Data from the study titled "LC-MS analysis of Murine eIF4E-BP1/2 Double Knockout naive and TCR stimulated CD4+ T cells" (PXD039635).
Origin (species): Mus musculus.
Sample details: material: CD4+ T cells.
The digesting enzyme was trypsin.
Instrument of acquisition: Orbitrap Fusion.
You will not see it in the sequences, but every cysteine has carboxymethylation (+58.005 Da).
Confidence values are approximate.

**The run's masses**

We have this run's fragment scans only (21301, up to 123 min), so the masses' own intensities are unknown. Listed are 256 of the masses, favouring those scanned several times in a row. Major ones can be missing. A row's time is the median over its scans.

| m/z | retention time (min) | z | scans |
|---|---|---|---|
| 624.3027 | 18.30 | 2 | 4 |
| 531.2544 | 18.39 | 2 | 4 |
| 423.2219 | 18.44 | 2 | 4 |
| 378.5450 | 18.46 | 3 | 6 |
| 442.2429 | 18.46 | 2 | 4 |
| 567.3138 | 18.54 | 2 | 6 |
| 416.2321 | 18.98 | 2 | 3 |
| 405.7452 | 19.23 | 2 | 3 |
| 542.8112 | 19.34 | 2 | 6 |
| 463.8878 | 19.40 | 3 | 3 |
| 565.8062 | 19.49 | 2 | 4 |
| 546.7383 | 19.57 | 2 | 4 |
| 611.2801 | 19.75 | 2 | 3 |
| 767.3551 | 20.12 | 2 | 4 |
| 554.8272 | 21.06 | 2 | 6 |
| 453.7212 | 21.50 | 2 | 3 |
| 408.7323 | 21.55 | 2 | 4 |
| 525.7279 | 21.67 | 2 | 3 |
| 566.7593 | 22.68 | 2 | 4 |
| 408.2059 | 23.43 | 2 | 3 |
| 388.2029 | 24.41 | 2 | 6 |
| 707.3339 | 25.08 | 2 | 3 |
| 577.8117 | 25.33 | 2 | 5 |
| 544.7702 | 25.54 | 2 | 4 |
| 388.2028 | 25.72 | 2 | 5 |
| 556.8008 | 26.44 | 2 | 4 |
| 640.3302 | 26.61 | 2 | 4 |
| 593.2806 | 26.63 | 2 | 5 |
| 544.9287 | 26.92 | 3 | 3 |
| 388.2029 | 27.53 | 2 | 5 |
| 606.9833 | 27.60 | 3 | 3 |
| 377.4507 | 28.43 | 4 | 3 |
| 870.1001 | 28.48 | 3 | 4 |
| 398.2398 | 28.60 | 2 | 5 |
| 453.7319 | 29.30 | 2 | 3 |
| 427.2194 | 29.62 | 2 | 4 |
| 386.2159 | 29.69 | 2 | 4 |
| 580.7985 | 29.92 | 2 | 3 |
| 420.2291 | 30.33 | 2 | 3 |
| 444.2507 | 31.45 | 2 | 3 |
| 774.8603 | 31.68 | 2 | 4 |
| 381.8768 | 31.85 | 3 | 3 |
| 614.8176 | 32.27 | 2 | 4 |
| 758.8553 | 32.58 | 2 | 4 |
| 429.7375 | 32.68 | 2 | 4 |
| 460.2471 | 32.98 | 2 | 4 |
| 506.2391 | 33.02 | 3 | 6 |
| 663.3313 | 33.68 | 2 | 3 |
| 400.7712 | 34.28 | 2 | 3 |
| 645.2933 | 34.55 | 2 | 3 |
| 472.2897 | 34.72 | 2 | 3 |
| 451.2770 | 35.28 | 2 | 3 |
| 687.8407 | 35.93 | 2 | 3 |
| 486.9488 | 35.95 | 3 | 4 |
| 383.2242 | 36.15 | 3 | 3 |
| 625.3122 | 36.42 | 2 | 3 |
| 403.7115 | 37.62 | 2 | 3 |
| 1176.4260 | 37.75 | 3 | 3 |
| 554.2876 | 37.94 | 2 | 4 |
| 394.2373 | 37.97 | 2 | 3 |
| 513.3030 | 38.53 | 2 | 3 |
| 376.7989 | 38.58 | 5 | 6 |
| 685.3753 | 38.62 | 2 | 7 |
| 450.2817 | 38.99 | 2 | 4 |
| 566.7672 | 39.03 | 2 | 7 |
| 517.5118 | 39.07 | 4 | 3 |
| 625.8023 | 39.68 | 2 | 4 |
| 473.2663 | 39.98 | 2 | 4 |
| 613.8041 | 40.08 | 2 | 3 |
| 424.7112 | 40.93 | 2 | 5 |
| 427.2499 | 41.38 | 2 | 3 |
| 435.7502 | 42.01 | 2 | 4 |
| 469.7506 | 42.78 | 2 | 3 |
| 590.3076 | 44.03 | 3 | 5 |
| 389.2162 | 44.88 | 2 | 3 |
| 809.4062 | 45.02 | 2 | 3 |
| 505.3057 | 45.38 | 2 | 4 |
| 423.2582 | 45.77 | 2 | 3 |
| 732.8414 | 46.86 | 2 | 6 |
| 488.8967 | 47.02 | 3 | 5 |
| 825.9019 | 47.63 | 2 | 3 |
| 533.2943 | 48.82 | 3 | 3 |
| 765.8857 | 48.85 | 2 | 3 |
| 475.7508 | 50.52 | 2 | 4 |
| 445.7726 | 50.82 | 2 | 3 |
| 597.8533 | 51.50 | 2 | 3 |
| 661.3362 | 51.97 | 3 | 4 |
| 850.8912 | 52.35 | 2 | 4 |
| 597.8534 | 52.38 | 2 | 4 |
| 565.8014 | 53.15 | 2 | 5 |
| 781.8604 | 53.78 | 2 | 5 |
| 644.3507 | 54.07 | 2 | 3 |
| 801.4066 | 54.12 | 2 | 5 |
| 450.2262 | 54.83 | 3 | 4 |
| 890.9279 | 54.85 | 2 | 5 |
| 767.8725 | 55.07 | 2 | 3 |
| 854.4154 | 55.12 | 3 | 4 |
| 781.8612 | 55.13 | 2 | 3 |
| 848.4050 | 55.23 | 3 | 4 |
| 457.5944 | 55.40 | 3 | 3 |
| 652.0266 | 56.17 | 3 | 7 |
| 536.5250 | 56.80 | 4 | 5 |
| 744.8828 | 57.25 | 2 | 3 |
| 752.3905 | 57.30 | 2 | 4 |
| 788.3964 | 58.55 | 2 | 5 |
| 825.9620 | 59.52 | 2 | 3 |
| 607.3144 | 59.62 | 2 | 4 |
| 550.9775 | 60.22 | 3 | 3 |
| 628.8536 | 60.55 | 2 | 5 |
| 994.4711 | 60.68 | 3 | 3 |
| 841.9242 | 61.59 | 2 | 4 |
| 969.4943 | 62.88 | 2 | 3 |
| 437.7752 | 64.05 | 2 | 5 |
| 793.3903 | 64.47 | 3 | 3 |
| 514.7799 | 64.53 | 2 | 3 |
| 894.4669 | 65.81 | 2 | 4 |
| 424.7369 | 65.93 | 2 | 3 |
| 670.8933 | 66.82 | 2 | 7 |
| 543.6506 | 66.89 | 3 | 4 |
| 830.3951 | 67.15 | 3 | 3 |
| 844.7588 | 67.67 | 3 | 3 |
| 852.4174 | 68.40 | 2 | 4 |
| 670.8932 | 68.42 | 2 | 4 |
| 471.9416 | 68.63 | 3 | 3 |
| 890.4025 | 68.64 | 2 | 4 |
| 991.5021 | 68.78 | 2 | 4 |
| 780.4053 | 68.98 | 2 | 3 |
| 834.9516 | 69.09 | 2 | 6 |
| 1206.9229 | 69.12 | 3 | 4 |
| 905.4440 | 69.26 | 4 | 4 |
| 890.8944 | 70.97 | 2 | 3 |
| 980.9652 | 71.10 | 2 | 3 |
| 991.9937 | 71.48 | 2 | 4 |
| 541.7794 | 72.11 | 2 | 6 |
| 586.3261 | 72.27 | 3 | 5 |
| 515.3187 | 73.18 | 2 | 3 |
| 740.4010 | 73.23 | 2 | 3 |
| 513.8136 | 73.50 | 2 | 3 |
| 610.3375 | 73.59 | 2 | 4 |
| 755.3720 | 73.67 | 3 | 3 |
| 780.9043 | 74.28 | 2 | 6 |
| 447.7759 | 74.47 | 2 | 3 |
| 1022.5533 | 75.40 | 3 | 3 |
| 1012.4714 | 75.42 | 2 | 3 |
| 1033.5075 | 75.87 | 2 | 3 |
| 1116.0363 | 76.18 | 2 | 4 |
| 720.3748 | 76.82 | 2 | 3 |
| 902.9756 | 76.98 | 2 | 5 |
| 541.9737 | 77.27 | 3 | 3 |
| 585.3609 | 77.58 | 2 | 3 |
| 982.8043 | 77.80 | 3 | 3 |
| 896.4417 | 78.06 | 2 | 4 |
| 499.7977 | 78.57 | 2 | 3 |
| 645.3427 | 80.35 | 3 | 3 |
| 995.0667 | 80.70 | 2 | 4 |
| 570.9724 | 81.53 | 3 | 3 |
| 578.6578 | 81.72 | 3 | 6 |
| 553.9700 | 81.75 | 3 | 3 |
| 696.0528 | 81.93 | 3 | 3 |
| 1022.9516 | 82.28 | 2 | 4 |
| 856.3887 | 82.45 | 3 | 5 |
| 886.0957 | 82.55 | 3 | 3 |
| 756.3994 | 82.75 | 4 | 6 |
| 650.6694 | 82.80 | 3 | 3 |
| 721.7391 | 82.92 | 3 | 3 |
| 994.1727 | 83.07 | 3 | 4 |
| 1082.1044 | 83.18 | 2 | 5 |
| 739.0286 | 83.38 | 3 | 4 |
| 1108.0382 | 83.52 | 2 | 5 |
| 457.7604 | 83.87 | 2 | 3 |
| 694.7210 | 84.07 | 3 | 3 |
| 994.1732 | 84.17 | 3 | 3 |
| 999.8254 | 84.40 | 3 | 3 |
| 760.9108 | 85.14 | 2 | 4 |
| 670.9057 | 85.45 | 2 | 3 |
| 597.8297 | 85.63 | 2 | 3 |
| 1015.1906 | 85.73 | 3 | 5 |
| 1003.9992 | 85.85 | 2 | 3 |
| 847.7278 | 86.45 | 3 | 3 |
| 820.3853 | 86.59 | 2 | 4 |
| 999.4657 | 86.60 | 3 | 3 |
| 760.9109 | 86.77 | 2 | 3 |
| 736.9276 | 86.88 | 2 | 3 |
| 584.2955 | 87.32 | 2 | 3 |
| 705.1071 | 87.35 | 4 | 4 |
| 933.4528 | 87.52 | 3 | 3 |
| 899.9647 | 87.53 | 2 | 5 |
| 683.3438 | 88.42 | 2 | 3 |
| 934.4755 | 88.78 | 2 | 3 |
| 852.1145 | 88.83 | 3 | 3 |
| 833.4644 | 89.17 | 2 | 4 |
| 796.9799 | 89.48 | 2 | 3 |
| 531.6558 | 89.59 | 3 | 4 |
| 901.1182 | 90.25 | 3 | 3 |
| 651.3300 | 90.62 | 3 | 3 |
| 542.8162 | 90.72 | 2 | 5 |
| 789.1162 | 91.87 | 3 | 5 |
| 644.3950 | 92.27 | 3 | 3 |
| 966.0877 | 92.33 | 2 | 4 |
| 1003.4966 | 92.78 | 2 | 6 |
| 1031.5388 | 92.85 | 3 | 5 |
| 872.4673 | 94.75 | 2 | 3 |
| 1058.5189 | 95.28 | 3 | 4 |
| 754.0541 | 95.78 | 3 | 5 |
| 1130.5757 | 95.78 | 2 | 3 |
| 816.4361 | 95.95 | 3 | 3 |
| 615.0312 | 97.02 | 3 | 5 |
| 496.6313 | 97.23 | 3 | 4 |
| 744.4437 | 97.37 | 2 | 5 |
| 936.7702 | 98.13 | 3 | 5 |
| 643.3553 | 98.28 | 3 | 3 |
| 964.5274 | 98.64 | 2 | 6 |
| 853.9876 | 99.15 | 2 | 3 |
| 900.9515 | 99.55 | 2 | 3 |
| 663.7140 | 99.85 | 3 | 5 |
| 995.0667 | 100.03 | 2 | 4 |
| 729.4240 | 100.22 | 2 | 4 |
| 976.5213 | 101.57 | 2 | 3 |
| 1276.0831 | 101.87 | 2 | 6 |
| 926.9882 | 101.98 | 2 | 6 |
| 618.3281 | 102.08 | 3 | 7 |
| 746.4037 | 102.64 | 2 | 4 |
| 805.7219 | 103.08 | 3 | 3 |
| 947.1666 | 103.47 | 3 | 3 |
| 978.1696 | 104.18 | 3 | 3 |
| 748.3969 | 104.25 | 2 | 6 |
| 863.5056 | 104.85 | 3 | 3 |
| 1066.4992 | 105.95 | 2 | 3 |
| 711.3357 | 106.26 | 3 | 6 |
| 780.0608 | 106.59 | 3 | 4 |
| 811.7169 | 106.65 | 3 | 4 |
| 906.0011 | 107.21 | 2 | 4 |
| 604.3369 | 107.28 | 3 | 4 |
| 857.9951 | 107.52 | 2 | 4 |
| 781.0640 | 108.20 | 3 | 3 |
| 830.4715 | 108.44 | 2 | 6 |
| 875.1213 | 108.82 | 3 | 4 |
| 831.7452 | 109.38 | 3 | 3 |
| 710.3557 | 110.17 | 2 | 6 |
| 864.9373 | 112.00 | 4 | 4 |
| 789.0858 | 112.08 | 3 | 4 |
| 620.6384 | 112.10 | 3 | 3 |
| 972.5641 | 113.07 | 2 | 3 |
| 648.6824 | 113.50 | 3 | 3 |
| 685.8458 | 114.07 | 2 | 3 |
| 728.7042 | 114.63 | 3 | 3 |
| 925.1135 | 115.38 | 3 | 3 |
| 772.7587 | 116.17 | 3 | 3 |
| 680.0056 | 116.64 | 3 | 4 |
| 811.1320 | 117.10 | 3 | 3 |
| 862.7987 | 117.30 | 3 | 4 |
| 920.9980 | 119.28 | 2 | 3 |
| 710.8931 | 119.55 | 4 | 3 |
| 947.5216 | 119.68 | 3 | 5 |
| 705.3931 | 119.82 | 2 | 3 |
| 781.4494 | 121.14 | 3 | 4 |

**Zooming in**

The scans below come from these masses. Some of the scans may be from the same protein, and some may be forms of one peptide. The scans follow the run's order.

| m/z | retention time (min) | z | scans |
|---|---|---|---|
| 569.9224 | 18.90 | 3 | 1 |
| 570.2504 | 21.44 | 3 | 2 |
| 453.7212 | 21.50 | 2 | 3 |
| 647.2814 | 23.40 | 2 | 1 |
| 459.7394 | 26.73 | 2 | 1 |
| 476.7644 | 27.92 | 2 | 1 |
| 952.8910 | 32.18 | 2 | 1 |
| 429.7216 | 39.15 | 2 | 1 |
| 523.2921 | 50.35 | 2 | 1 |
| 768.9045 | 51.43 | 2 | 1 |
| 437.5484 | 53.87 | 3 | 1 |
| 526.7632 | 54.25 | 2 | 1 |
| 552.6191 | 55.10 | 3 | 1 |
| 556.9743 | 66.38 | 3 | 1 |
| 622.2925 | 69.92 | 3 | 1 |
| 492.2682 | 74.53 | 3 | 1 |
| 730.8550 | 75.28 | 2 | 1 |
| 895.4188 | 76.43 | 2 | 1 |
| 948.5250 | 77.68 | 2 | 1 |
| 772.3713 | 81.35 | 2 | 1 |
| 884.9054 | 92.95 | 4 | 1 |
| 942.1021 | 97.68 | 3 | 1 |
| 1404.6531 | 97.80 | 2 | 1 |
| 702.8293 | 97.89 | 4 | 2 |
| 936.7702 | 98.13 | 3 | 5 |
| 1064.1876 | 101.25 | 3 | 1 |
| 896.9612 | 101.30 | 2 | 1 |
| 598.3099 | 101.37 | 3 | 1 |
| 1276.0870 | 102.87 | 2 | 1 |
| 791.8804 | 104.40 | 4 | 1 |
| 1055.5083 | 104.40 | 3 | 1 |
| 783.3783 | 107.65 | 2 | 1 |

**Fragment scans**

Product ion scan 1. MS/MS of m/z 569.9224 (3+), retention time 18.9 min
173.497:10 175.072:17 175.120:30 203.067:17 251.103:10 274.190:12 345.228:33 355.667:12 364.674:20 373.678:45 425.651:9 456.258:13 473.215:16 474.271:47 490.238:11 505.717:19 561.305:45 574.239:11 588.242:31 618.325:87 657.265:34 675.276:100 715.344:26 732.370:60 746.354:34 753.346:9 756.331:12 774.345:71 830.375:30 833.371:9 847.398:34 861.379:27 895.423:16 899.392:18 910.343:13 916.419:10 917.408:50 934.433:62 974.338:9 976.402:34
Call: DSGRGDSVSDNGSEAVR - 0.99
Protein: Programmed cell death protein 4 (Pdcd4, Q61823)
What each peak is:
a(2)	175.07
y(1)	175.12
b(2)	203.07
y(2)	274.19
y(3)	345.23
y(4)-H2O	456.26
b(5)	473.22
y(4)	474.27
y(5)	561.31
b(12)²⁺	574.24
b(6)	588.24
y(6)	618.33
b(7)-H2O	657.27
b(7)	675.28
y(7)-NH3	715.34
y(7)	732.37
a(8)	746.35
b(8)-H2O	756.33
b(8)	774.35
y(8)-NH3	830.38
y(8)	847.40
b(9)	861.38
y(9)-H2O	916.42
y(9)-NH3	917.41
y(9)	934.43
b(10)	976.40

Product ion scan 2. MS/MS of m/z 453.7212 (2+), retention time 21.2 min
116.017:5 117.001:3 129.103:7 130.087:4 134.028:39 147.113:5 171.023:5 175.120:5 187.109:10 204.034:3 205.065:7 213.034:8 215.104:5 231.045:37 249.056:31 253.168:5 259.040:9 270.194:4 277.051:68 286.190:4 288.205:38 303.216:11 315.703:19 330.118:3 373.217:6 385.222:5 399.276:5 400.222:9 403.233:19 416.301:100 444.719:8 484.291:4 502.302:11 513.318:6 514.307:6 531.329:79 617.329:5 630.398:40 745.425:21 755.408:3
Call: CDVDIRK - 0.99
Protein: Actin, cytoplasmic 2 (Actg1, P63260) (or a close relative)
What each peak is:
y(1)-H2O	129.10
y(1)-NH3	130.09
a(1)	134.03
y(1)	147.11
DV-CO internal	187.11
DV internal	215.10
a(2)	249.06
b(2)-H2O	259.04
IR internal	270.19
b(2)	277.05
y(2)-NH3	286.19
y(2)	303.22
y(5)²⁺	315.70
y(6)²⁺	373.22
DIR internal	385.22
y(3)-NH3	399.28
y(3)	416.30
p-H2O²⁺	444.72
VDIR internal	484.29
y(4)-H2O	513.32
y(4)-NH3	514.31
y(4)	531.33
y(5)	630.40
y(6)	745.43

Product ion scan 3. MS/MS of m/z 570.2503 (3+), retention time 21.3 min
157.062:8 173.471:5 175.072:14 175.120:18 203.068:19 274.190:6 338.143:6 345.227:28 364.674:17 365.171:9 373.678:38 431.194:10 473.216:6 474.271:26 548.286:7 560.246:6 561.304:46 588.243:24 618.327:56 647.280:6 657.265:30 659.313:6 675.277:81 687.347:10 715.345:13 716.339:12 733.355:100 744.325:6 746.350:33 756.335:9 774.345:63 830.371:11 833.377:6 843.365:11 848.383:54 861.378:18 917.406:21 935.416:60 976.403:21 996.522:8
Compared with scan 1, this peptide measures about 0.98 Da heavier. Shared peaks include scan 1's b(9), b(10), y(1), y(2), y(3), y(4), y(5) and y(6). Shifted by that mass: scan 1's y(7) to 733.36, y(8) to 848.38, y(9) to 935.42.
Call: DSGRGDSVSDN[Deamidated]GSEAVR - 0.99
Protein: Programmed cell death protein 4 (Pdcd4, Q61823)
What each peak is:
a(2)	175.07
y(1)	175.12
b(2)	203.07
y(2)	274.19
b(7)²⁺	338.14
y(3)	345.23
b(9)²⁺	431.19
b(5)	473.22
y(4)	474.27
a(6)	560.25
y(5)	561.30
b(6)	588.24
y(6)	618.33
a(7)	647.28
b(7)-H2O	657.27
b(7)	675.28
y(7)-H2O	715.35
y(14)-H2O²⁺	716.34
y(7)	733.36
a(8)	746.35
b(8)-H2O	756.34
b(8)	774.35
y(8)-H2O	830.37
a(9)	833.38
b(9)-H2O	843.37
y(8)	848.38
b(9)	861.38
y(9)-H2O	917.41
y(9)	935.42
b(10)	976.40

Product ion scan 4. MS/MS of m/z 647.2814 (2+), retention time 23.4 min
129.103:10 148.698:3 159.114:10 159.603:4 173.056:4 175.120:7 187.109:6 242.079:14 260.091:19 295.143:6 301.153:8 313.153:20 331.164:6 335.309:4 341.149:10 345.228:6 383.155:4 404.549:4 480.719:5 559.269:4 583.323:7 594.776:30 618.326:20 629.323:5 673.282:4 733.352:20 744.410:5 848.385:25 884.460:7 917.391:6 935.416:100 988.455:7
Compared with scan 3, this peptide measures about 415.18 Da lighter. The peaks in common include scan 3's y(1), y(3), y(6), y(7), y(8) and y(9). Moved by the same mass: that scan's b(6) to 173.06 (b(2) here), b(7) to 260.09 (b(3) here).
Call: GDSVSDN[Deamidated]GSEAVR - 0.99
Protein: Programmed cell death protein 4 (Pdcd4, Q61823)
What each peak is:
SV-CO internal	159.11
b(2)	173.06
y(1)	175.12
SV internal	187.11
b(3)-H2O	242.08
b(3)	260.09
y(6)-NH3²⁺	301.15
b(4)-H2O	341.15
y(3)	345.23
y(6)	618.33
y(7)	733.35
y(8)	848.39
y(9)	935.42

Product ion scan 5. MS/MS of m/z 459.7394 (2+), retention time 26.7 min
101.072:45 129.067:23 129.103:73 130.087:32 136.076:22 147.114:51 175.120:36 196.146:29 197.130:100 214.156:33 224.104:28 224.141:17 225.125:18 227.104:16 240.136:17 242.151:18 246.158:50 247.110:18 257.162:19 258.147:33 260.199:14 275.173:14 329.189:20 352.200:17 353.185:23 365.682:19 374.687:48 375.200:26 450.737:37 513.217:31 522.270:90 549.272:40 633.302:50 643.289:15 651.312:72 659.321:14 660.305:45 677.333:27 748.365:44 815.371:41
Call: QIQCLQK - 0.95
Protein: cAMP-dependent protein kinase type I-alpha regulatory subunit (Prkar1a, Q9DBC7)
What each peak is:
a(1)	101.07
y(1)-H2O	129.10
y(1)-NH3	130.09
y(1)	147.11
a(2)	214.16
b(2)-H2O	224.14
b(2)-NH3	225.13
b(2)	242.15
y(2)-H2O	257.16
y(2)-NH3	258.15
y(2)	275.17
b(3)-H2O	352.20
b(3)-NH3	353.19
p-H2O²⁺	450.74
b(4)-H2O	513.22
y(4)	549.27
y(5)-NH3	660.31
y(5)	677.33
Likely interfering peptide: NGPEFEAR, 2+, precursor 460.22. Ions: y(1) 175.12, y(2) 246.16, y(3) 375.20, y(4) 522.27, y(5) 651.31, y(6) 748.37

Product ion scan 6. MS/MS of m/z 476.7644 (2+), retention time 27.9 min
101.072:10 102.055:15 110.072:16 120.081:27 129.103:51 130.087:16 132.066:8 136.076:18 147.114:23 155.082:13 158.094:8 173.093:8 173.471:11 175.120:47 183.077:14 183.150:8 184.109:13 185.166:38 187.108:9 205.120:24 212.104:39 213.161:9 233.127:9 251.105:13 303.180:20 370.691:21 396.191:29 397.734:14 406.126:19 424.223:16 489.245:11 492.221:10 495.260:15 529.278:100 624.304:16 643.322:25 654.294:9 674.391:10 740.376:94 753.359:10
Call: VLPNPEQR - 0.99
Protein: Tapasin-related protein (Tapbpl, Q8VD31)
What each peak is:
imm(Q)	101.07
imm(E)	102.06
y(1)-NH3	158.09
y(1)	175.12
PN-CO internal	184.11
a(2)	185.17
PN internal	212.10
b(2)	213.16
y(2)	303.18
y(6)²⁺	370.69
y(4)	529.28
y(5)	643.32
y(6)	740.38

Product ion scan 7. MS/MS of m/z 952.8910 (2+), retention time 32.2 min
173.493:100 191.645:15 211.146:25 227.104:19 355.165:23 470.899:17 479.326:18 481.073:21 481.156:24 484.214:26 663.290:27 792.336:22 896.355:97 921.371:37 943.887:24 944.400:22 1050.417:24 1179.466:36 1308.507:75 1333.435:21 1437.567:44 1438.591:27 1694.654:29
Call: LPEQEEEEEEEEEEK - 0.99
Protein: Protein phosphatase 1F (Ppm1f, Q8CGA0)
What each peak is:
b(2)	211.15
PE internal	227.10
PEQ internal	355.17
y(5)	663.29
y(6)	792.34
y(14)²⁺	896.36
y(7)	921.37
p-H2O²⁺	943.89
p-NH3²⁺	944.40
y(8)	1050.42
y(9)	1179.47
y(10)	1308.51
y(11)	1437.57
y(13)	1694.65

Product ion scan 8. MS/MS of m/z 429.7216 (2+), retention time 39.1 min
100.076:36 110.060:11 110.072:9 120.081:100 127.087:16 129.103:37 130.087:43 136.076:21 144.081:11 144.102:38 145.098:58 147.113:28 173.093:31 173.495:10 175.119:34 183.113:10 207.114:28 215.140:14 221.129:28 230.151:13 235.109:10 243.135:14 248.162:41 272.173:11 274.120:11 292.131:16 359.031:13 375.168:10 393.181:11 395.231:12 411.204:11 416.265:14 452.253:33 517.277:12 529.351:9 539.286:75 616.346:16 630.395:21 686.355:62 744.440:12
Call: ATFSGFTK - 0.99
Protein: Protein C-ets-1 (Ets1, P27577)
What each peak is:
imm(F)	120.08
y(1)-H2O	129.10
y(1)-NH3	130.09
a(2)	145.10
y(1)	147.11
b(2)	173.09
FS-CO internal	207.11
y(2)-H2O	230.15
FS internal	235.11
y(2)	248.16
FSG-H2O internal	274.12
FSG internal	292.13
TFSG internal	393.18
y(3)	395.23
y(4)	452.25
y(5)	539.29
y(6)	686.36
Likely interfering peptide: LNTLLQR, 2+, precursor 429.26. Ions: y(1) 175.12, y(3) 416.27, y(4) 529.35, y(5) 630.40, y(6) 744.44

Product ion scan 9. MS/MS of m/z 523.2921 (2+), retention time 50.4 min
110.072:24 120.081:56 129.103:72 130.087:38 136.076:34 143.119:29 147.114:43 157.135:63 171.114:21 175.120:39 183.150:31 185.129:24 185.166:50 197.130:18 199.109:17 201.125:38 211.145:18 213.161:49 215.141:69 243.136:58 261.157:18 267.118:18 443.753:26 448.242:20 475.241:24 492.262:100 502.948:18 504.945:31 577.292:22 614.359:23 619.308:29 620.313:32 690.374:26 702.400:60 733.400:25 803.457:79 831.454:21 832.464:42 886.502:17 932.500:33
Call: IELLEATEK - 0.99
Protein: Structural maintenance of chromosomes protein 5 (Smc5, Q8CG46)
What each peak is:
y(1)-H2O	129.10
y(1)-NH3	130.09
y(1)	147.11
a(2)	215.14
b(2)	243.14
y(4)	448.24
y(5)	577.29
y(6)	690.37
y(7)	803.46
y(8)	932.50

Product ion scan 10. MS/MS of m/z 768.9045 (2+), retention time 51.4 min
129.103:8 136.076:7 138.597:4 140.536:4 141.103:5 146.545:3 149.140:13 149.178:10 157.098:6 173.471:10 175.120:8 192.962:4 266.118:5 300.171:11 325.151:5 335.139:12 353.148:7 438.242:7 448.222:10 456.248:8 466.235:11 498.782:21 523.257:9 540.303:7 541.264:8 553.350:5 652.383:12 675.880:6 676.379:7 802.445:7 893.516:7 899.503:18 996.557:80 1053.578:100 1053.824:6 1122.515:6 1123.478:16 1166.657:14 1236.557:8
Call: EGPSLGPPPAASTLSR - 0.90
Protein: E3 ubiquitin-protein ligase BRE1B (Rnf40, Q3U319)
What each peak is:
y(1)	175.12
b(3)-H2O	266.12
b(4)-H2O	353.15
b(5)-H2O	466.24
y(10)²⁺	498.78
b(6)-H2O	523.26
b(6)	541.26
y(14)²⁺	675.88
y(14)²⁺+i	676.38
y(8)	802.45
y(9)	899.50
y(10)	996.56
y(11)	1053.58
y(12)	1166.66

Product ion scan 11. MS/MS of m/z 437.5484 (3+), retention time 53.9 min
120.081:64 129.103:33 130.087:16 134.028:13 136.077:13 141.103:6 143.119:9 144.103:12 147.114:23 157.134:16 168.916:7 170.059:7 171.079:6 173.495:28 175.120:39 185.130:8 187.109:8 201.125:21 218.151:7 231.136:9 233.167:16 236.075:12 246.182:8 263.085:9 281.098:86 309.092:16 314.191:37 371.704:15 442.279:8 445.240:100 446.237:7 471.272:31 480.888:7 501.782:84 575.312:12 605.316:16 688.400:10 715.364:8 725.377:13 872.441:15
Call: CFIFDRPAQR - 0.99
Protein: Guanylate-binding protein 2 (Gbp2, Q9Z0E6)
What each peak is:
imm(F)	120.08
a(1)	134.03
y(1)	175.12
a(2)	281.10
b(2)	309.09
y(5)²⁺	314.19
y(6)²⁺	371.70
y(7)²⁺	445.24
y(4)	471.27
y(8)²⁺	501.78
y(9)²⁺	575.31
y(6)-NH3	725.38
y(7)-NH3	872.44

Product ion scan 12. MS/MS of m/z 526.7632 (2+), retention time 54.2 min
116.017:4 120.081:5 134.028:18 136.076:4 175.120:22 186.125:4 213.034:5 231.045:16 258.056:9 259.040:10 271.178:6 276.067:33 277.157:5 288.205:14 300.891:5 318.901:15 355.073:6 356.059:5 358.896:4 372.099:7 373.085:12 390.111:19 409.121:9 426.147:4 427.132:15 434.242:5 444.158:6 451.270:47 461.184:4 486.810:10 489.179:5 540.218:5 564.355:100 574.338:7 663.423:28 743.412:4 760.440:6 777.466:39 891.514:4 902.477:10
Call: CNNVLYIR - 0.99
Protein: Small nuclear ribonucleoprotein F (Snrpf, P62307)
What each peak is:
a(1)	134.03
imm(Y)	136.08
y(1)	175.12
b(2)-H2O	258.06
b(2)-NH3	259.04
y(2)-NH3	271.18
b(2)	276.07
LY internal	277.16
y(2)	288.21
b(3)-H2O	372.10
b(3)-NH3	373.09
b(3)	390.11
y(3)-NH3	434.24
y(3)	451.27
a(4)	461.18
b(4)	489.18
y(4)	564.36
y(5)	663.42
y(6)-NH3	760.44
y(6)	777.47
y(7)	891.51

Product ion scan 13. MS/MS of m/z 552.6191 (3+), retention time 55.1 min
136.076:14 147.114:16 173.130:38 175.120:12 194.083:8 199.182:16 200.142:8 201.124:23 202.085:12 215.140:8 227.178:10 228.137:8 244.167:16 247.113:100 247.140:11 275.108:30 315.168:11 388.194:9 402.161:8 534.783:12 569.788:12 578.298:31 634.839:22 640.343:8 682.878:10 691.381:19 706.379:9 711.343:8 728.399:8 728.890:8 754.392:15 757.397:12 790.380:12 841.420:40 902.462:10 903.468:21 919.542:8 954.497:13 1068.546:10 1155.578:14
Call: CILLSNLSNTSHAPK - 0.99
Protein: Fatty acid synthase (Fasn, P19096)
What each peak is:
y(1)	147.11
LS-CO internal	173.13
IL-CO internal	199.18
NL-CO internal	200.14
LS internal	201.12
SN internal	202.09
IL internal	227.18
NL internal	228.14
y(2)	244.17
a(2)	247.11
b(2)	275.11
LSN internal	315.17
b(3)	388.19
y(10)²⁺	534.78
y(11)-NH3²⁺	569.79
y(11)²⁺	578.30
y(12)²⁺	634.84
y(6)	640.34
y(13)-NH3²⁺	682.88
y(13)²⁺	691.38
y(7)	754.39
y(8)	841.42
b(8)	902.46
y(9)	954.50
y(10)	1068.55
y(11)	1155.58

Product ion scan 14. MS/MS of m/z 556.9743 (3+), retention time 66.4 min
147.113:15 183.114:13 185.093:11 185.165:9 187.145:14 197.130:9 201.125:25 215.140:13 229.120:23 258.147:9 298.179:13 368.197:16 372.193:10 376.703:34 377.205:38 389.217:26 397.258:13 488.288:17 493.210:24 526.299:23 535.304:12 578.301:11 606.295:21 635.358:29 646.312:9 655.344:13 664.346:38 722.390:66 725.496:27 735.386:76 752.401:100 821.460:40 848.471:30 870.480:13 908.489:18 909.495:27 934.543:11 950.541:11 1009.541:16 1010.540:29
Call: VHAVQEAIVSFVNQK - 0.99
Protein: Gamma-parvin (Parvg, Q9ERD8)
What each peak is:
y(1)	147.11
y(2)-NH3	258.15
b(7)²⁺	368.20
y(3)-NH3	372.19
y(3)	389.22
y(4)	488.29
b(5)	535.30
y(5)	635.36
b(6)	664.35
y(6)	722.39
b(7)	735.39
y(7)	821.46
b(8)	848.47
y(8)	934.54

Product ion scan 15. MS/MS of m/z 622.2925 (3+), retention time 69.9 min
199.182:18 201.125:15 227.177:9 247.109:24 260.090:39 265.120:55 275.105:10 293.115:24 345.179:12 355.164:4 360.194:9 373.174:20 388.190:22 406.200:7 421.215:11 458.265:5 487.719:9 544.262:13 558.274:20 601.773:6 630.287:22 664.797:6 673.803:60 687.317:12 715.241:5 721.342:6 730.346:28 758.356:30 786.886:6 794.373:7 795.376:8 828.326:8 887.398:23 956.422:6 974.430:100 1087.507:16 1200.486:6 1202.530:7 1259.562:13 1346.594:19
Call: EYLLSGDISEAEHCLK - 0.99
Protein: Programmed cell death protein 4 (Pdcd4, Q61823)
What each peak is:
LL-CO internal	199.18
LS internal	201.13
LL internal	227.18
SGD internal	260.09
a(2)	265.12
b(2)-H2O	275.11
b(2)	293.12
LSGD internal	373.17
b(3)-H2O	388.19
b(3)	406.20
y(3)	421.22
y(8)²⁺	487.72
y(9)²⁺	544.26
y(4)	558.27
y(10)²⁺	601.77
y(11)²⁺	630.29
y(12)-H2O²⁺	664.80
y(12)²⁺	673.80
y(5)	687.32
y(13)-H2O²⁺	721.34
y(13)²⁺	730.35
y(6)	758.36
y(14)²⁺	786.89
y(7)	887.40
y(8)-H2O	956.42
y(8)	974.43
y(9)	1087.51
y(11)	1259.56
y(12)	1346.59

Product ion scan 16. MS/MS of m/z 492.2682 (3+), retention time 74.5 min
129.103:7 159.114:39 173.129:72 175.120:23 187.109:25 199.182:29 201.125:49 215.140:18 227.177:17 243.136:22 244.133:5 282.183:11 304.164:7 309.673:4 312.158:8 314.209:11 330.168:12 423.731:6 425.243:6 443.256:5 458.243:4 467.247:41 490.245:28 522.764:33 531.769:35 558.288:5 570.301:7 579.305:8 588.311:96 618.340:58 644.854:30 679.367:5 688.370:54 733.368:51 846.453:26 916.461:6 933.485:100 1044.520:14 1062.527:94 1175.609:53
Call: VSILESLDKWER - 0.99
Protein: cAMP-dependent protein kinase type I-alpha regulatory subunit (Prkar1a, Q9DBC7)
What each peak is:
a(2)	159.11
SI-CO internal	173.13
y(1)	175.12
b(2)	187.11
IL-CO internal	199.18
SI internal	201.13
LE-CO internal	215.14
IL internal	227.18
LE internal	243.14
DK internal	244.13
b(3)-H2O	282.18
y(2)	304.16
y(4)²⁺	309.67
LES-H2O internal	312.16
SIL internal	314.21
LES internal	330.17
y(6)²⁺	423.73
SILE internal	443.26
y(7)-H2O²⁺	458.24
y(7)²⁺	467.25
y(3)	490.25
y(8)-H2O²⁺	522.76
y(8)²⁺	531.77
y(9)-H2O²⁺	579.31
y(9)²⁺	588.31
y(4)	618.34
y(10)²⁺	644.85
y(11)-H2O²⁺	679.37
y(11)²⁺	688.37
y(5)	733.37
y(6)	846.45
y(7)-NH3	916.46
y(7)	933.49
y(8)-H2O	1044.52
y(8)	1062.53
y(9)	1175.61

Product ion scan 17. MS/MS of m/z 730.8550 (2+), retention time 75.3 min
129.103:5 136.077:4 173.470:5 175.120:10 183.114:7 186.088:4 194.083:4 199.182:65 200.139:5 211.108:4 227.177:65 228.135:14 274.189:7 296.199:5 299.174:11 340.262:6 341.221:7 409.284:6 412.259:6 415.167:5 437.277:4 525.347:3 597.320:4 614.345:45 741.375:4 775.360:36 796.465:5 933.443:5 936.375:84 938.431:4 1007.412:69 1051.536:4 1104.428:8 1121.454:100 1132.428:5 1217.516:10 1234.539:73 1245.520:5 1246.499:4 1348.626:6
Call: ILLNACCPGWVR - 0.99
Protein: Carbonyl reductase [NADPH] 1 (Cbr1, P48758)
What each peak is:
y(1)	175.12
NA internal	186.09
a(2)	199.18
LN-CO internal	200.14
b(2)	227.18
LN internal	228.14
y(2)	274.19
LNA internal	299.17
b(3)	340.26
LLN internal	341.22
LLNA internal	412.26
b(4)-NH3	437.28
b(5)	525.35
y(5)-NH3	597.32
y(5)	614.35
y(6)	775.36
y(7)	936.38
y(8)	1007.41
y(9)-NH3	1104.43
y(9)	1121.45
y(10)-NH3	1217.52
y(10)	1234.54

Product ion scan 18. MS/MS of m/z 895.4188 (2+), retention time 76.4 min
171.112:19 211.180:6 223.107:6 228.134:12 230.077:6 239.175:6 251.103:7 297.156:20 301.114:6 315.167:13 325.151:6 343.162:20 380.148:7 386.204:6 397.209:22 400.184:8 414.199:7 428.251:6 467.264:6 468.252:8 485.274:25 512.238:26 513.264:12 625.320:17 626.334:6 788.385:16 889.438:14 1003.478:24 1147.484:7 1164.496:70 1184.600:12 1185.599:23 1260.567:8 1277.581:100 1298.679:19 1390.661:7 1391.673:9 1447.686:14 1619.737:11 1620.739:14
Call: AVGDGILCNTYIDSYK - 0.99
Protein: Programmed cell death protein 4 (Pdcd4, Q61823)
What each peak is:
b(2)	171.11
SY-CO internal	223.11
b(3)	228.13
GDG internal	230.08
SY internal	251.10
a(4)	315.17
b(4)-H2O	325.15
b(4)	343.16
y(3)	397.21
b(5)	400.18
a(6)	485.27
y(4)	512.24
b(6)	513.26
y(5)	625.32
y(6)	788.39
y(7)	889.44
y(8)	1003.48
y(9)-NH3	1147.48
y(9)	1164.50
y(10)-NH3	1260.57
y(10)	1277.58
y(11)	1390.66
y(11)+i	1391.67
y(12)	1447.69
y(14)	1619.74
y(14)+i	1620.74

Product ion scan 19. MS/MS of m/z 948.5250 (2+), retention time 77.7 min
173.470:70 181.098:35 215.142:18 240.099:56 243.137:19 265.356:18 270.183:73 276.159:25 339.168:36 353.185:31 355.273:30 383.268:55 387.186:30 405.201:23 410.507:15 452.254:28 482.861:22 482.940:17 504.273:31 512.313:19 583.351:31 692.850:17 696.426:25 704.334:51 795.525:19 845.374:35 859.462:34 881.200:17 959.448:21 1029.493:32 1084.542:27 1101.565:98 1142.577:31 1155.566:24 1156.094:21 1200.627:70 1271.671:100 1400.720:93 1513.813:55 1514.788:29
Call: LGVILEAVNQNLQVEEK - 0.99
Protein: Gamma-parvin (Parvg, Q9ERD8)
What each peak is:
LE-CO internal	215.14
LE internal	243.14
b(3)	270.18
y(2)	276.16
a(4)	355.27
b(4)	383.27
y(3)-H2O	387.19
y(3)	405.20
y(4)	504.27
b(7)	696.43
y(7)	859.46
y(9)-NH3	1084.54
y(9)	1101.57
y(10)	1200.63
y(11)	1271.67
y(12)	1400.72
y(13)	1513.81

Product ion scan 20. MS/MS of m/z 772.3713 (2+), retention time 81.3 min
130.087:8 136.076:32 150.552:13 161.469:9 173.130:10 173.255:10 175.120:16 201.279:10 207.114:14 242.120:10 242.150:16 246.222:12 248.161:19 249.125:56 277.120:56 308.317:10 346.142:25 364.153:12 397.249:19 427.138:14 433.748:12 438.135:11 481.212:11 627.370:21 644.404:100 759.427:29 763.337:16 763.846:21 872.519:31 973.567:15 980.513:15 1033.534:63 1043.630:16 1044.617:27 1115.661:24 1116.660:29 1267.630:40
Call: FESFCLDPSLVTK - 0.99
Protein: Signal recognition particle subunit SRP68 (Srp68, Q8BMA6)
What each peak is:
y(1)-NH3	130.09
y(2)	248.16
a(2)	249.13
b(2)	277.12
b(3)-H2O	346.14
b(3)	364.15
PSLV internal	397.25
y(6)-NH3	627.37
y(6)	644.40
y(7)	759.43
y(8)	872.52
y(9)	1033.53
y(11)	1267.63

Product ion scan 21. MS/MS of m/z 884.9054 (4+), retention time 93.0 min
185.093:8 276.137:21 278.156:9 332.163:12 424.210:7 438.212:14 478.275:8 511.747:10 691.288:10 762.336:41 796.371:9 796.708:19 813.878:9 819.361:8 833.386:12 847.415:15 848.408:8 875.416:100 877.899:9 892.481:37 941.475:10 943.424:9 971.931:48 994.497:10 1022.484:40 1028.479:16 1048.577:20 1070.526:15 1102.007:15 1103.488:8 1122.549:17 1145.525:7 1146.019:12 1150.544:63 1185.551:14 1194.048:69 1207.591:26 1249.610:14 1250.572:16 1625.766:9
Call: FRCPEALFQPSFLGMESCGIHETTFNSIMK - 0.99
Protein: Actin, cytoplasmic 2 (Actg1, P63260) (or a close relative)
What each peak is:
PS internal	185.09
FQ internal	276.14
y(2)	278.16
PSF internal	332.16
b(7)²⁺	438.21
y(4)	478.28
b(8)²⁺	511.75
b(5)	691.29
b(6)	762.34
y(21)³⁺	796.37
y(21)³⁺+i	796.71
b(7)	875.42
y(15)²⁺	877.90
y(16)²⁺	943.42
y(17)²⁺	971.93
a(8)	994.50
b(8)	1022.48
y(18)²⁺	1028.48
y(9)	1070.53
y(19)²⁺	1102.01
a(9)	1122.55
y(20)²⁺	1145.53
y(20)²⁺+i	1146.02
b(9)	1150.54
y(21)²⁺	1194.05
y(10)	1207.59

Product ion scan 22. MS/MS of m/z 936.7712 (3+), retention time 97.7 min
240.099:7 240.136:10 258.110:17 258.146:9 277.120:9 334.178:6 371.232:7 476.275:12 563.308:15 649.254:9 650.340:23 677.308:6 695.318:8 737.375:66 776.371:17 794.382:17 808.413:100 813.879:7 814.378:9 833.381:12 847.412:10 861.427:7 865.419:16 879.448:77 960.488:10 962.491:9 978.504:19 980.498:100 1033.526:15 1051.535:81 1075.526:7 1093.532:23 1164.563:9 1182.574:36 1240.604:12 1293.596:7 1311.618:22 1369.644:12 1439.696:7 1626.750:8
Call: EKLCYVALDFEQEMATAASSSSLEK - 0.99
Protein: Actin, cytoplasmic 2 (Actg1, P63260) (or a close relative)
What each peak is:
EQ-H2O internal	240.10
b(2)-H2O	240.14
EQ internal	258.11
b(2)	258.15
FE internal	277.12
YVA internal	334.18
b(3)	371.23
y(4)	476.28
y(5)	563.31
y(6)	650.34
b(5)-H2O	677.31
b(5)	695.32
y(7)	737.38
b(6)-H2O	776.37
b(6)	794.38
y(8)	808.41
b(13)²⁺	813.88
b(13)²⁺+i	814.38
b(7)-H2O	847.41
b(7)	865.42
y(9)	879.45
b(8)-H2O	960.49
y(10)-H2O	962.49
b(8)	978.50
y(10)	980.50
y(11)-H2O	1033.53
y(11)	1051.54
b(9)-H2O	1075.53
b(9)	1093.53
y(12)-H2O	1164.56
y(12)	1182.57
b(10)	1240.60
y(13)	1311.62
b(11)	1369.64
b(13)	1626.75

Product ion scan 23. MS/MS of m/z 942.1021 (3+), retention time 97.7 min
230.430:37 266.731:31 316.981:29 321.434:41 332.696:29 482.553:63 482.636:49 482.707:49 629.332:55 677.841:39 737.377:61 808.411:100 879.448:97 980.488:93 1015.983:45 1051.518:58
Relative to scan 22, this peptide measures about 15.99 Da heavier. Shared peaks include scan 22's y(7), y(8), y(9), y(10) and y(11).
Call: EKLCYVALDFEQEM[Oxidation]ATAASSSSLEK - 0.90
Protein: Actin, cytoplasmic 2 (Actg1, P63260) (or a close relative)
What each peak is:
y(7)	737.38
y(8)	808.41
y(9)	879.45
y(10)	980.49
y(19)²⁺	1015.98
y(11)	1051.52

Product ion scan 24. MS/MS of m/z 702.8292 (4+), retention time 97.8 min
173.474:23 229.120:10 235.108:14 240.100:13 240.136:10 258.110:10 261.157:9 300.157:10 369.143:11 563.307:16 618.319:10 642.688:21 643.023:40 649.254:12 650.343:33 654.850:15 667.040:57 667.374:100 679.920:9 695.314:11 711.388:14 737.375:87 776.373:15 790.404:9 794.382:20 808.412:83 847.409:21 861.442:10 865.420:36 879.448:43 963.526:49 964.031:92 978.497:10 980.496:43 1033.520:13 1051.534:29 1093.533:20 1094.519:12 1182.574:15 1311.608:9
Same neutral mass as scan 22, at another charge and at about the same time. The peaks in common include scan 22's y(6), y(7), y(8), y(9), y(10), y(11), y(12) and y(13).
Call: EKLCYVALDFEQEMATAASSSSLEK - 0.99
Protein: Actin, cytoplasmic 2 (Actg1, P63260) (or a close relative)
What each peak is:
LD internal	229.12
EQ-H2O internal	240.10
b(2)-H2O	240.14
EQ internal	258.11
ALD internal	300.16
y(5)	563.31
y(6)	650.34
b(5)	695.31
y(7)	737.38
b(6)-H2O	776.37
y(8)-H2O	790.40
b(6)	794.38
y(8)	808.41
b(7)-H2O	847.41
y(9)-H2O	861.44
b(7)	865.42
y(9)	879.45
b(8)	978.50
y(10)	980.50
y(11)-H2O	1033.52
y(11)	1051.53
b(9)	1093.53
y(12)	1182.57
y(13)	1311.61

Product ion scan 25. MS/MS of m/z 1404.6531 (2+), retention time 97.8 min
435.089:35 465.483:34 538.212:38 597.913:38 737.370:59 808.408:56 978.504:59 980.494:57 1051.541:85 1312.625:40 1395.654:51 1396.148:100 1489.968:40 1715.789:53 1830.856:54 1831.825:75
Same neutral mass as scan 22, at another charge and at about the same time. Recurring here: that scan's b(8), y(7), y(8), y(10) and y(11).
Call: EKLCYVALDFEQEMATAASSSSLEK - 0.90
Protein: Actin, cytoplasmic 2 (Actg1, P63260) (or a close relative)
What each peak is:
y(7)	737.37
y(8)	808.41
b(8)	978.50
y(10)	980.49
y(11)	1051.54
p-H2O²⁺	1395.65
p-NH3²⁺	1396.15
y(16)	1715.79

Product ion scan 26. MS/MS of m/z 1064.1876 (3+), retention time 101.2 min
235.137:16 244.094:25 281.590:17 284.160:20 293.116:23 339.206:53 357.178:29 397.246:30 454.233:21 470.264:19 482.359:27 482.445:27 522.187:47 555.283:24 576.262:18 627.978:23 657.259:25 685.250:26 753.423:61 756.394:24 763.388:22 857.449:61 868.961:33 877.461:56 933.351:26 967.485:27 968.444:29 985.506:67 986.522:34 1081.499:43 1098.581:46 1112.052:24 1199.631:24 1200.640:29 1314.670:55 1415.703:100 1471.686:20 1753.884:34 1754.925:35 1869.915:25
Call: YENDYPSVILQDPLQTDTLQTDYFAIK - 0.90
Protein: Protein C-ets-1 (Ets1, P27577)
What each peak is:
EN internal	244.09
b(2)	293.12
PLQ internal	339.21
LQD internal	357.18
PSVI internal	397.25
LQDP internal	454.23
ILQD internal	470.26
b(4)	522.19
PLQTD internal	555.28
a(5)	657.26
b(5)	685.25
y(6)	756.39
y(13)-H2O²⁺	763.39
y(7)	857.45
y(15)-NH3²⁺	868.96
y(15)²⁺	877.46
y(8)-H2O	967.49
y(8)	985.51
b(9)	1081.50
y(9)	1098.58
y(10)	1199.63
y(10)+i	1200.64
y(11)	1314.67
y(12)	1415.70
y(15)	1753.88

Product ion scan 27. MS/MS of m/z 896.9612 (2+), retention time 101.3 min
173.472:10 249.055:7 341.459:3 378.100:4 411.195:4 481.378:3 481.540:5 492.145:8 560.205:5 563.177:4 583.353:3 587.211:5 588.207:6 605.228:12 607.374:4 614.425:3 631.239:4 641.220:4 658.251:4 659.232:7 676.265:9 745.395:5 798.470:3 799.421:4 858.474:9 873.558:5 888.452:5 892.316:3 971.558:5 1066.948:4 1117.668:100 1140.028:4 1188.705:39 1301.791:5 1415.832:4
Call: SCENLAPFSTALQLLK - 0.90
Protein: Aminoacyl tRNA synthase complex-interacting multifunctional protein 2 (Aimp2, Q8R010)
What each peak is:
b(2)	249.06
b(3)	378.10
b(4)	492.15
b(5)-H2O	587.21
b(5)-NH3	588.21
b(5)	605.23
y(5)	614.43
b(6)-H2O	658.25
b(6)-NH3	659.23
b(6)	676.27
p-NH3²⁺	888.45
y(10)	1117.67
y(11)	1188.71
y(12)	1301.79
y(13)	1415.83

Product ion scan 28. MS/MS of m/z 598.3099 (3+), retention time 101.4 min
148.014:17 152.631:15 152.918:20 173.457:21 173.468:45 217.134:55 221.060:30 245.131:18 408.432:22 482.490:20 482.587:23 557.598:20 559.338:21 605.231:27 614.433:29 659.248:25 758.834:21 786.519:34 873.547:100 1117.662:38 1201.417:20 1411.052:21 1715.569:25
Same neutral mass as scan 27, in a different charge state and at about the same time. The peaks in common include scan 27's b(5), y(5) and y(10).
Call: SCENLAPFSTALQLLK - 0.90
Protein: Aminoacyl tRNA synthase complex-interacting multifunctional protein 2 (Aimp2, Q8R010)
What each peak is:
PF-CO internal	217.13
a(2)	221.06
PF internal	245.13
y(10)²⁺	559.34
b(5)	605.23
y(5)	614.43
b(6)-NH3	659.25
y(7)	786.52
y(8)	873.55
y(10)	1117.66

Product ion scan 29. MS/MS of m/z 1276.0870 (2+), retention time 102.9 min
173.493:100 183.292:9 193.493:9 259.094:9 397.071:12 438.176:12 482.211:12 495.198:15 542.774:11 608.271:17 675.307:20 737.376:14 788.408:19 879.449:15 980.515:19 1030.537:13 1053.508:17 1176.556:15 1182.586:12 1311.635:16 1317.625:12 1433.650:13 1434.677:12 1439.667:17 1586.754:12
Relative to scan 24, this peptide measures about 257.13 Da lighter. Shared peaks include scan 24's y(7), y(9), y(10), y(12) and y(13). Shifted by that mass: scan 24's b(5) to 438.18 (b(3) here).
Call: LCYVALDFEQEMATAASSSSLEK - 0.90
Protein: Actin, cytoplasmic 2 (Actg1, P63260) (or a close relative)
What each peak is:
b(3)	438.18
CYVA internal	495.20
b(5)	608.27
y(7)	737.38
y(9)	879.45
y(10)	980.52
y(12)	1182.59
y(13)	1311.64
y(14)	1439.67

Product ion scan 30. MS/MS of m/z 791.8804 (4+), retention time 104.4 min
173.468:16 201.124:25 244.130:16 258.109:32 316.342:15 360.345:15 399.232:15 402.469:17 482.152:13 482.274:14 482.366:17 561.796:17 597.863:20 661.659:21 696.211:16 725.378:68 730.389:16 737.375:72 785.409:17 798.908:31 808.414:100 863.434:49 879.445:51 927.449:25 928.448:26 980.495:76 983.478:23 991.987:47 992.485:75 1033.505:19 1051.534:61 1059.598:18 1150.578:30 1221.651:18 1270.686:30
Relative to scan 22, the neutral mass is about 356.20 Da heavier. Shared peaks include scan 22's y(7), y(8), y(9) and y(10). Shifted by that mass, divided by the ion's charge: that scan's b(5) to 1051.53 (b(8) here), b(6) to 1150.58 (b(9) here), b(13)²⁺ to 991.99 (b(16)²⁺ here).
Call: DIKEKLCYVALDFEQEMATAASSSSLEK - 0.90
Protein: Actin, cytoplasmic 2 (Actg1, P63260) (or a close relative)
What each peak is:
a(2)	201.12
ATA internal	244.13
EQ internal	258.11
b(16)³⁺	661.66
b(12)²⁺	725.38
y(7)	737.38
b(13)²⁺	798.91
y(8)	808.41
b(14)²⁺	863.43
y(9)	879.45
b(15)²⁺	927.45
y(10)	980.50
b(16)-NH3²⁺	983.48
b(16)²⁺	991.99
b(16)²⁺+i	992.49
b(8)-H2O	1033.51
b(8)	1051.53
b(9)	1150.58
b(10)	1221.65

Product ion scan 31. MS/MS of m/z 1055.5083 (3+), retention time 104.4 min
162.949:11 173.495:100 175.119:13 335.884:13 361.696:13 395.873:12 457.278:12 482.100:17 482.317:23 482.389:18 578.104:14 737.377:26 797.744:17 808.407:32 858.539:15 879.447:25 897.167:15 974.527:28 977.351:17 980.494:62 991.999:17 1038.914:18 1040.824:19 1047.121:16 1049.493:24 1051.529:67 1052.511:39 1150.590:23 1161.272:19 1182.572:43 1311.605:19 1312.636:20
The same neutral mass as scan 30, at another charge and at about the same time. The peaks in common include scan 30's b(8), b(9), y(7), y(8), y(9) and y(10).
Call: DIKEKLCYVALDFEQEMATAASSSSLEK - 0.90
Protein: Actin, cytoplasmic 2 (Actg1, P63260) (or a close relative)
What each peak is:
y(7)	737.38
y(8)	808.41
y(9)	879.45
y(10)	980.49
p-H2O³⁺	1049.49
b(8)	1051.53
b(9)	1150.59
y(12)	1182.57
y(13)	1311.61

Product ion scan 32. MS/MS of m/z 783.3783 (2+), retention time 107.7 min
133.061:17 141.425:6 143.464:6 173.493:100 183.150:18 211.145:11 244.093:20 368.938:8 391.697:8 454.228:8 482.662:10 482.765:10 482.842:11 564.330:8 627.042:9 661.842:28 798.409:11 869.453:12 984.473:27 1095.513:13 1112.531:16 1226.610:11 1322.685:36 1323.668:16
Call: DQPLQDAFDELFK - 0.90
Protein: Gamma-parvin (Parvg, Q9ERD8)
What each peak is:
PL-CO internal	183.15
PL internal	211.15
b(2)	244.09
b(4)	454.23
y(11)²⁺	661.84
y(6)	798.41
y(7)	869.45
y(8)	984.47
y(9)-NH3	1095.51
y(9)	1112.53
y(11)	1322.69

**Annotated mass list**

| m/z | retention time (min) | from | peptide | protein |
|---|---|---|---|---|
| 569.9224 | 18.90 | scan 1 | DSGRGDSVSDNGSEAVR | Pdcd4 |
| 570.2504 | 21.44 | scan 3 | DSGRGDSVSDN[Deamidated]GSEAVR | Pdcd4 |
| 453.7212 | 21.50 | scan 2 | CDVDIRK | Actg1 (or a close relative) |
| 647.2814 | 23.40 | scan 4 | GDSVSDN[Deamidated]GSEAVR | Pdcd4 |
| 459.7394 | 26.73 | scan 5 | QIQCLQK | Prkar1a |
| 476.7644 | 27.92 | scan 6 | VLPNPEQR | Tapbpl |
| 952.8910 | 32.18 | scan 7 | LPEQEEEEEEEEEEK | Ppm1f |
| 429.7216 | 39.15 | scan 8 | ATFSGFTK | Ets1 |
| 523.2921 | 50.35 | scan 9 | IELLEATEK | Smc5 |
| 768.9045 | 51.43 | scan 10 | EGPSLGPPPAASTLSR | Rnf40 |
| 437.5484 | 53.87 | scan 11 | CFIFDRPAQR | Gbp2 |
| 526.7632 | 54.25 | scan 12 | CNNVLYIR | Snrpf |
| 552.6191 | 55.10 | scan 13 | CILLSNLSNTSHAPK | Fasn |
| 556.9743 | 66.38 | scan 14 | VHAVQEAIVSFVNQK | Parvg |
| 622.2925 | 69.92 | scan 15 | EYLLSGDISEAEHCLK | Pdcd4 |
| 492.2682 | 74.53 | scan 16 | VSILESLDKWER | Prkar1a |
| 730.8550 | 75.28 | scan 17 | ILLNACCPGWVR | Cbr1 |
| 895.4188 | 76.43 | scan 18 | AVGDGILCNTYIDSYK | Pdcd4 |
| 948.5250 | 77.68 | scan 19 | LGVILEAVNQNLQVEEK | Parvg |
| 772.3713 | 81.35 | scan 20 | FESFCLDPSLVTK | Srp68 |
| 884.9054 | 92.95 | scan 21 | FRCPEALFQPSFLGMESCGIHETTFNSIMK | Actg1 (or a close relative) |
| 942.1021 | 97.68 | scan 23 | EKLCYVALDFEQEM[Oxidation]ATAASSSSLEK | Actg1 (or a close relative) |
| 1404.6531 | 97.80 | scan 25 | EKLCYVALDFEQEMATAASSSSLEK | Actg1 (or a close relative) |
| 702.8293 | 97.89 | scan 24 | EKLCYVALDFEQEMATAASSSSLEK | Actg1 (or a close relative) |
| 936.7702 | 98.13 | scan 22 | EKLCYVALDFEQEMATAASSSSLEK | Actg1 (or a close relative) |
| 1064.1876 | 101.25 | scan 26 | YENDYPSVILQDPLQTDTLQTDYFAIK | Ets1 |
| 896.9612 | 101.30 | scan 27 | SCENLAPFSTALQLLK | Aimp2 |
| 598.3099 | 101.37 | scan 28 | SCENLAPFSTALQLLK | Aimp2 |
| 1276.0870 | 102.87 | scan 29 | LCYVALDFEQEMATAASSSSLEK | Actg1 (or a close relative) |
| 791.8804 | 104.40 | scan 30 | DIKEKLCYVALDFEQEMATAASSSSLEK | Actg1 (or a close relative) |
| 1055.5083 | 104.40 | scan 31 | DIKEKLCYVALDFEQEMATAASSSSLEK | Actg1 (or a close relative) |
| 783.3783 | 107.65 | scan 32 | DQPLQDAFDELFK | Parvg |

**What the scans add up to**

- Scans 1, 3, 4, 15 and 18: 4 peptides of Programmed cell death protein 4 (Pdcd4, Q61823). These scans cover residues 70-86, 268-283 and 337-352 of its 469 residues.
- Scans 2, 21, 22, 23, 24, 25, 29, 30 and 31: 5 peptides of Actin, cytoplasmic 2 (Actg1, P63260). These scans cover residues 211-238 and 255-291 of its 375 residues. Each could also come from a close relative.
- Scans 5 and 16: 2 peptides of cAMP-dependent protein kinase type I-alpha regulatory subunit (Prkar1a, Q9DBC7). These scans cover residues 64-70 and 253-264 of its 381 residues.
- Scans 8 and 26: 2 peptides of Protein C-ets-1 (Ets1, P27577). These scans cover residues 51-58 and 201-227 of its 440 residues.
- Scans 14, 19 and 32: 3 peptides of Gamma-parvin (Parvg, Q9ERD8). These scans cover residues 106-122, 191-203 and 209-223 of its 331 residues.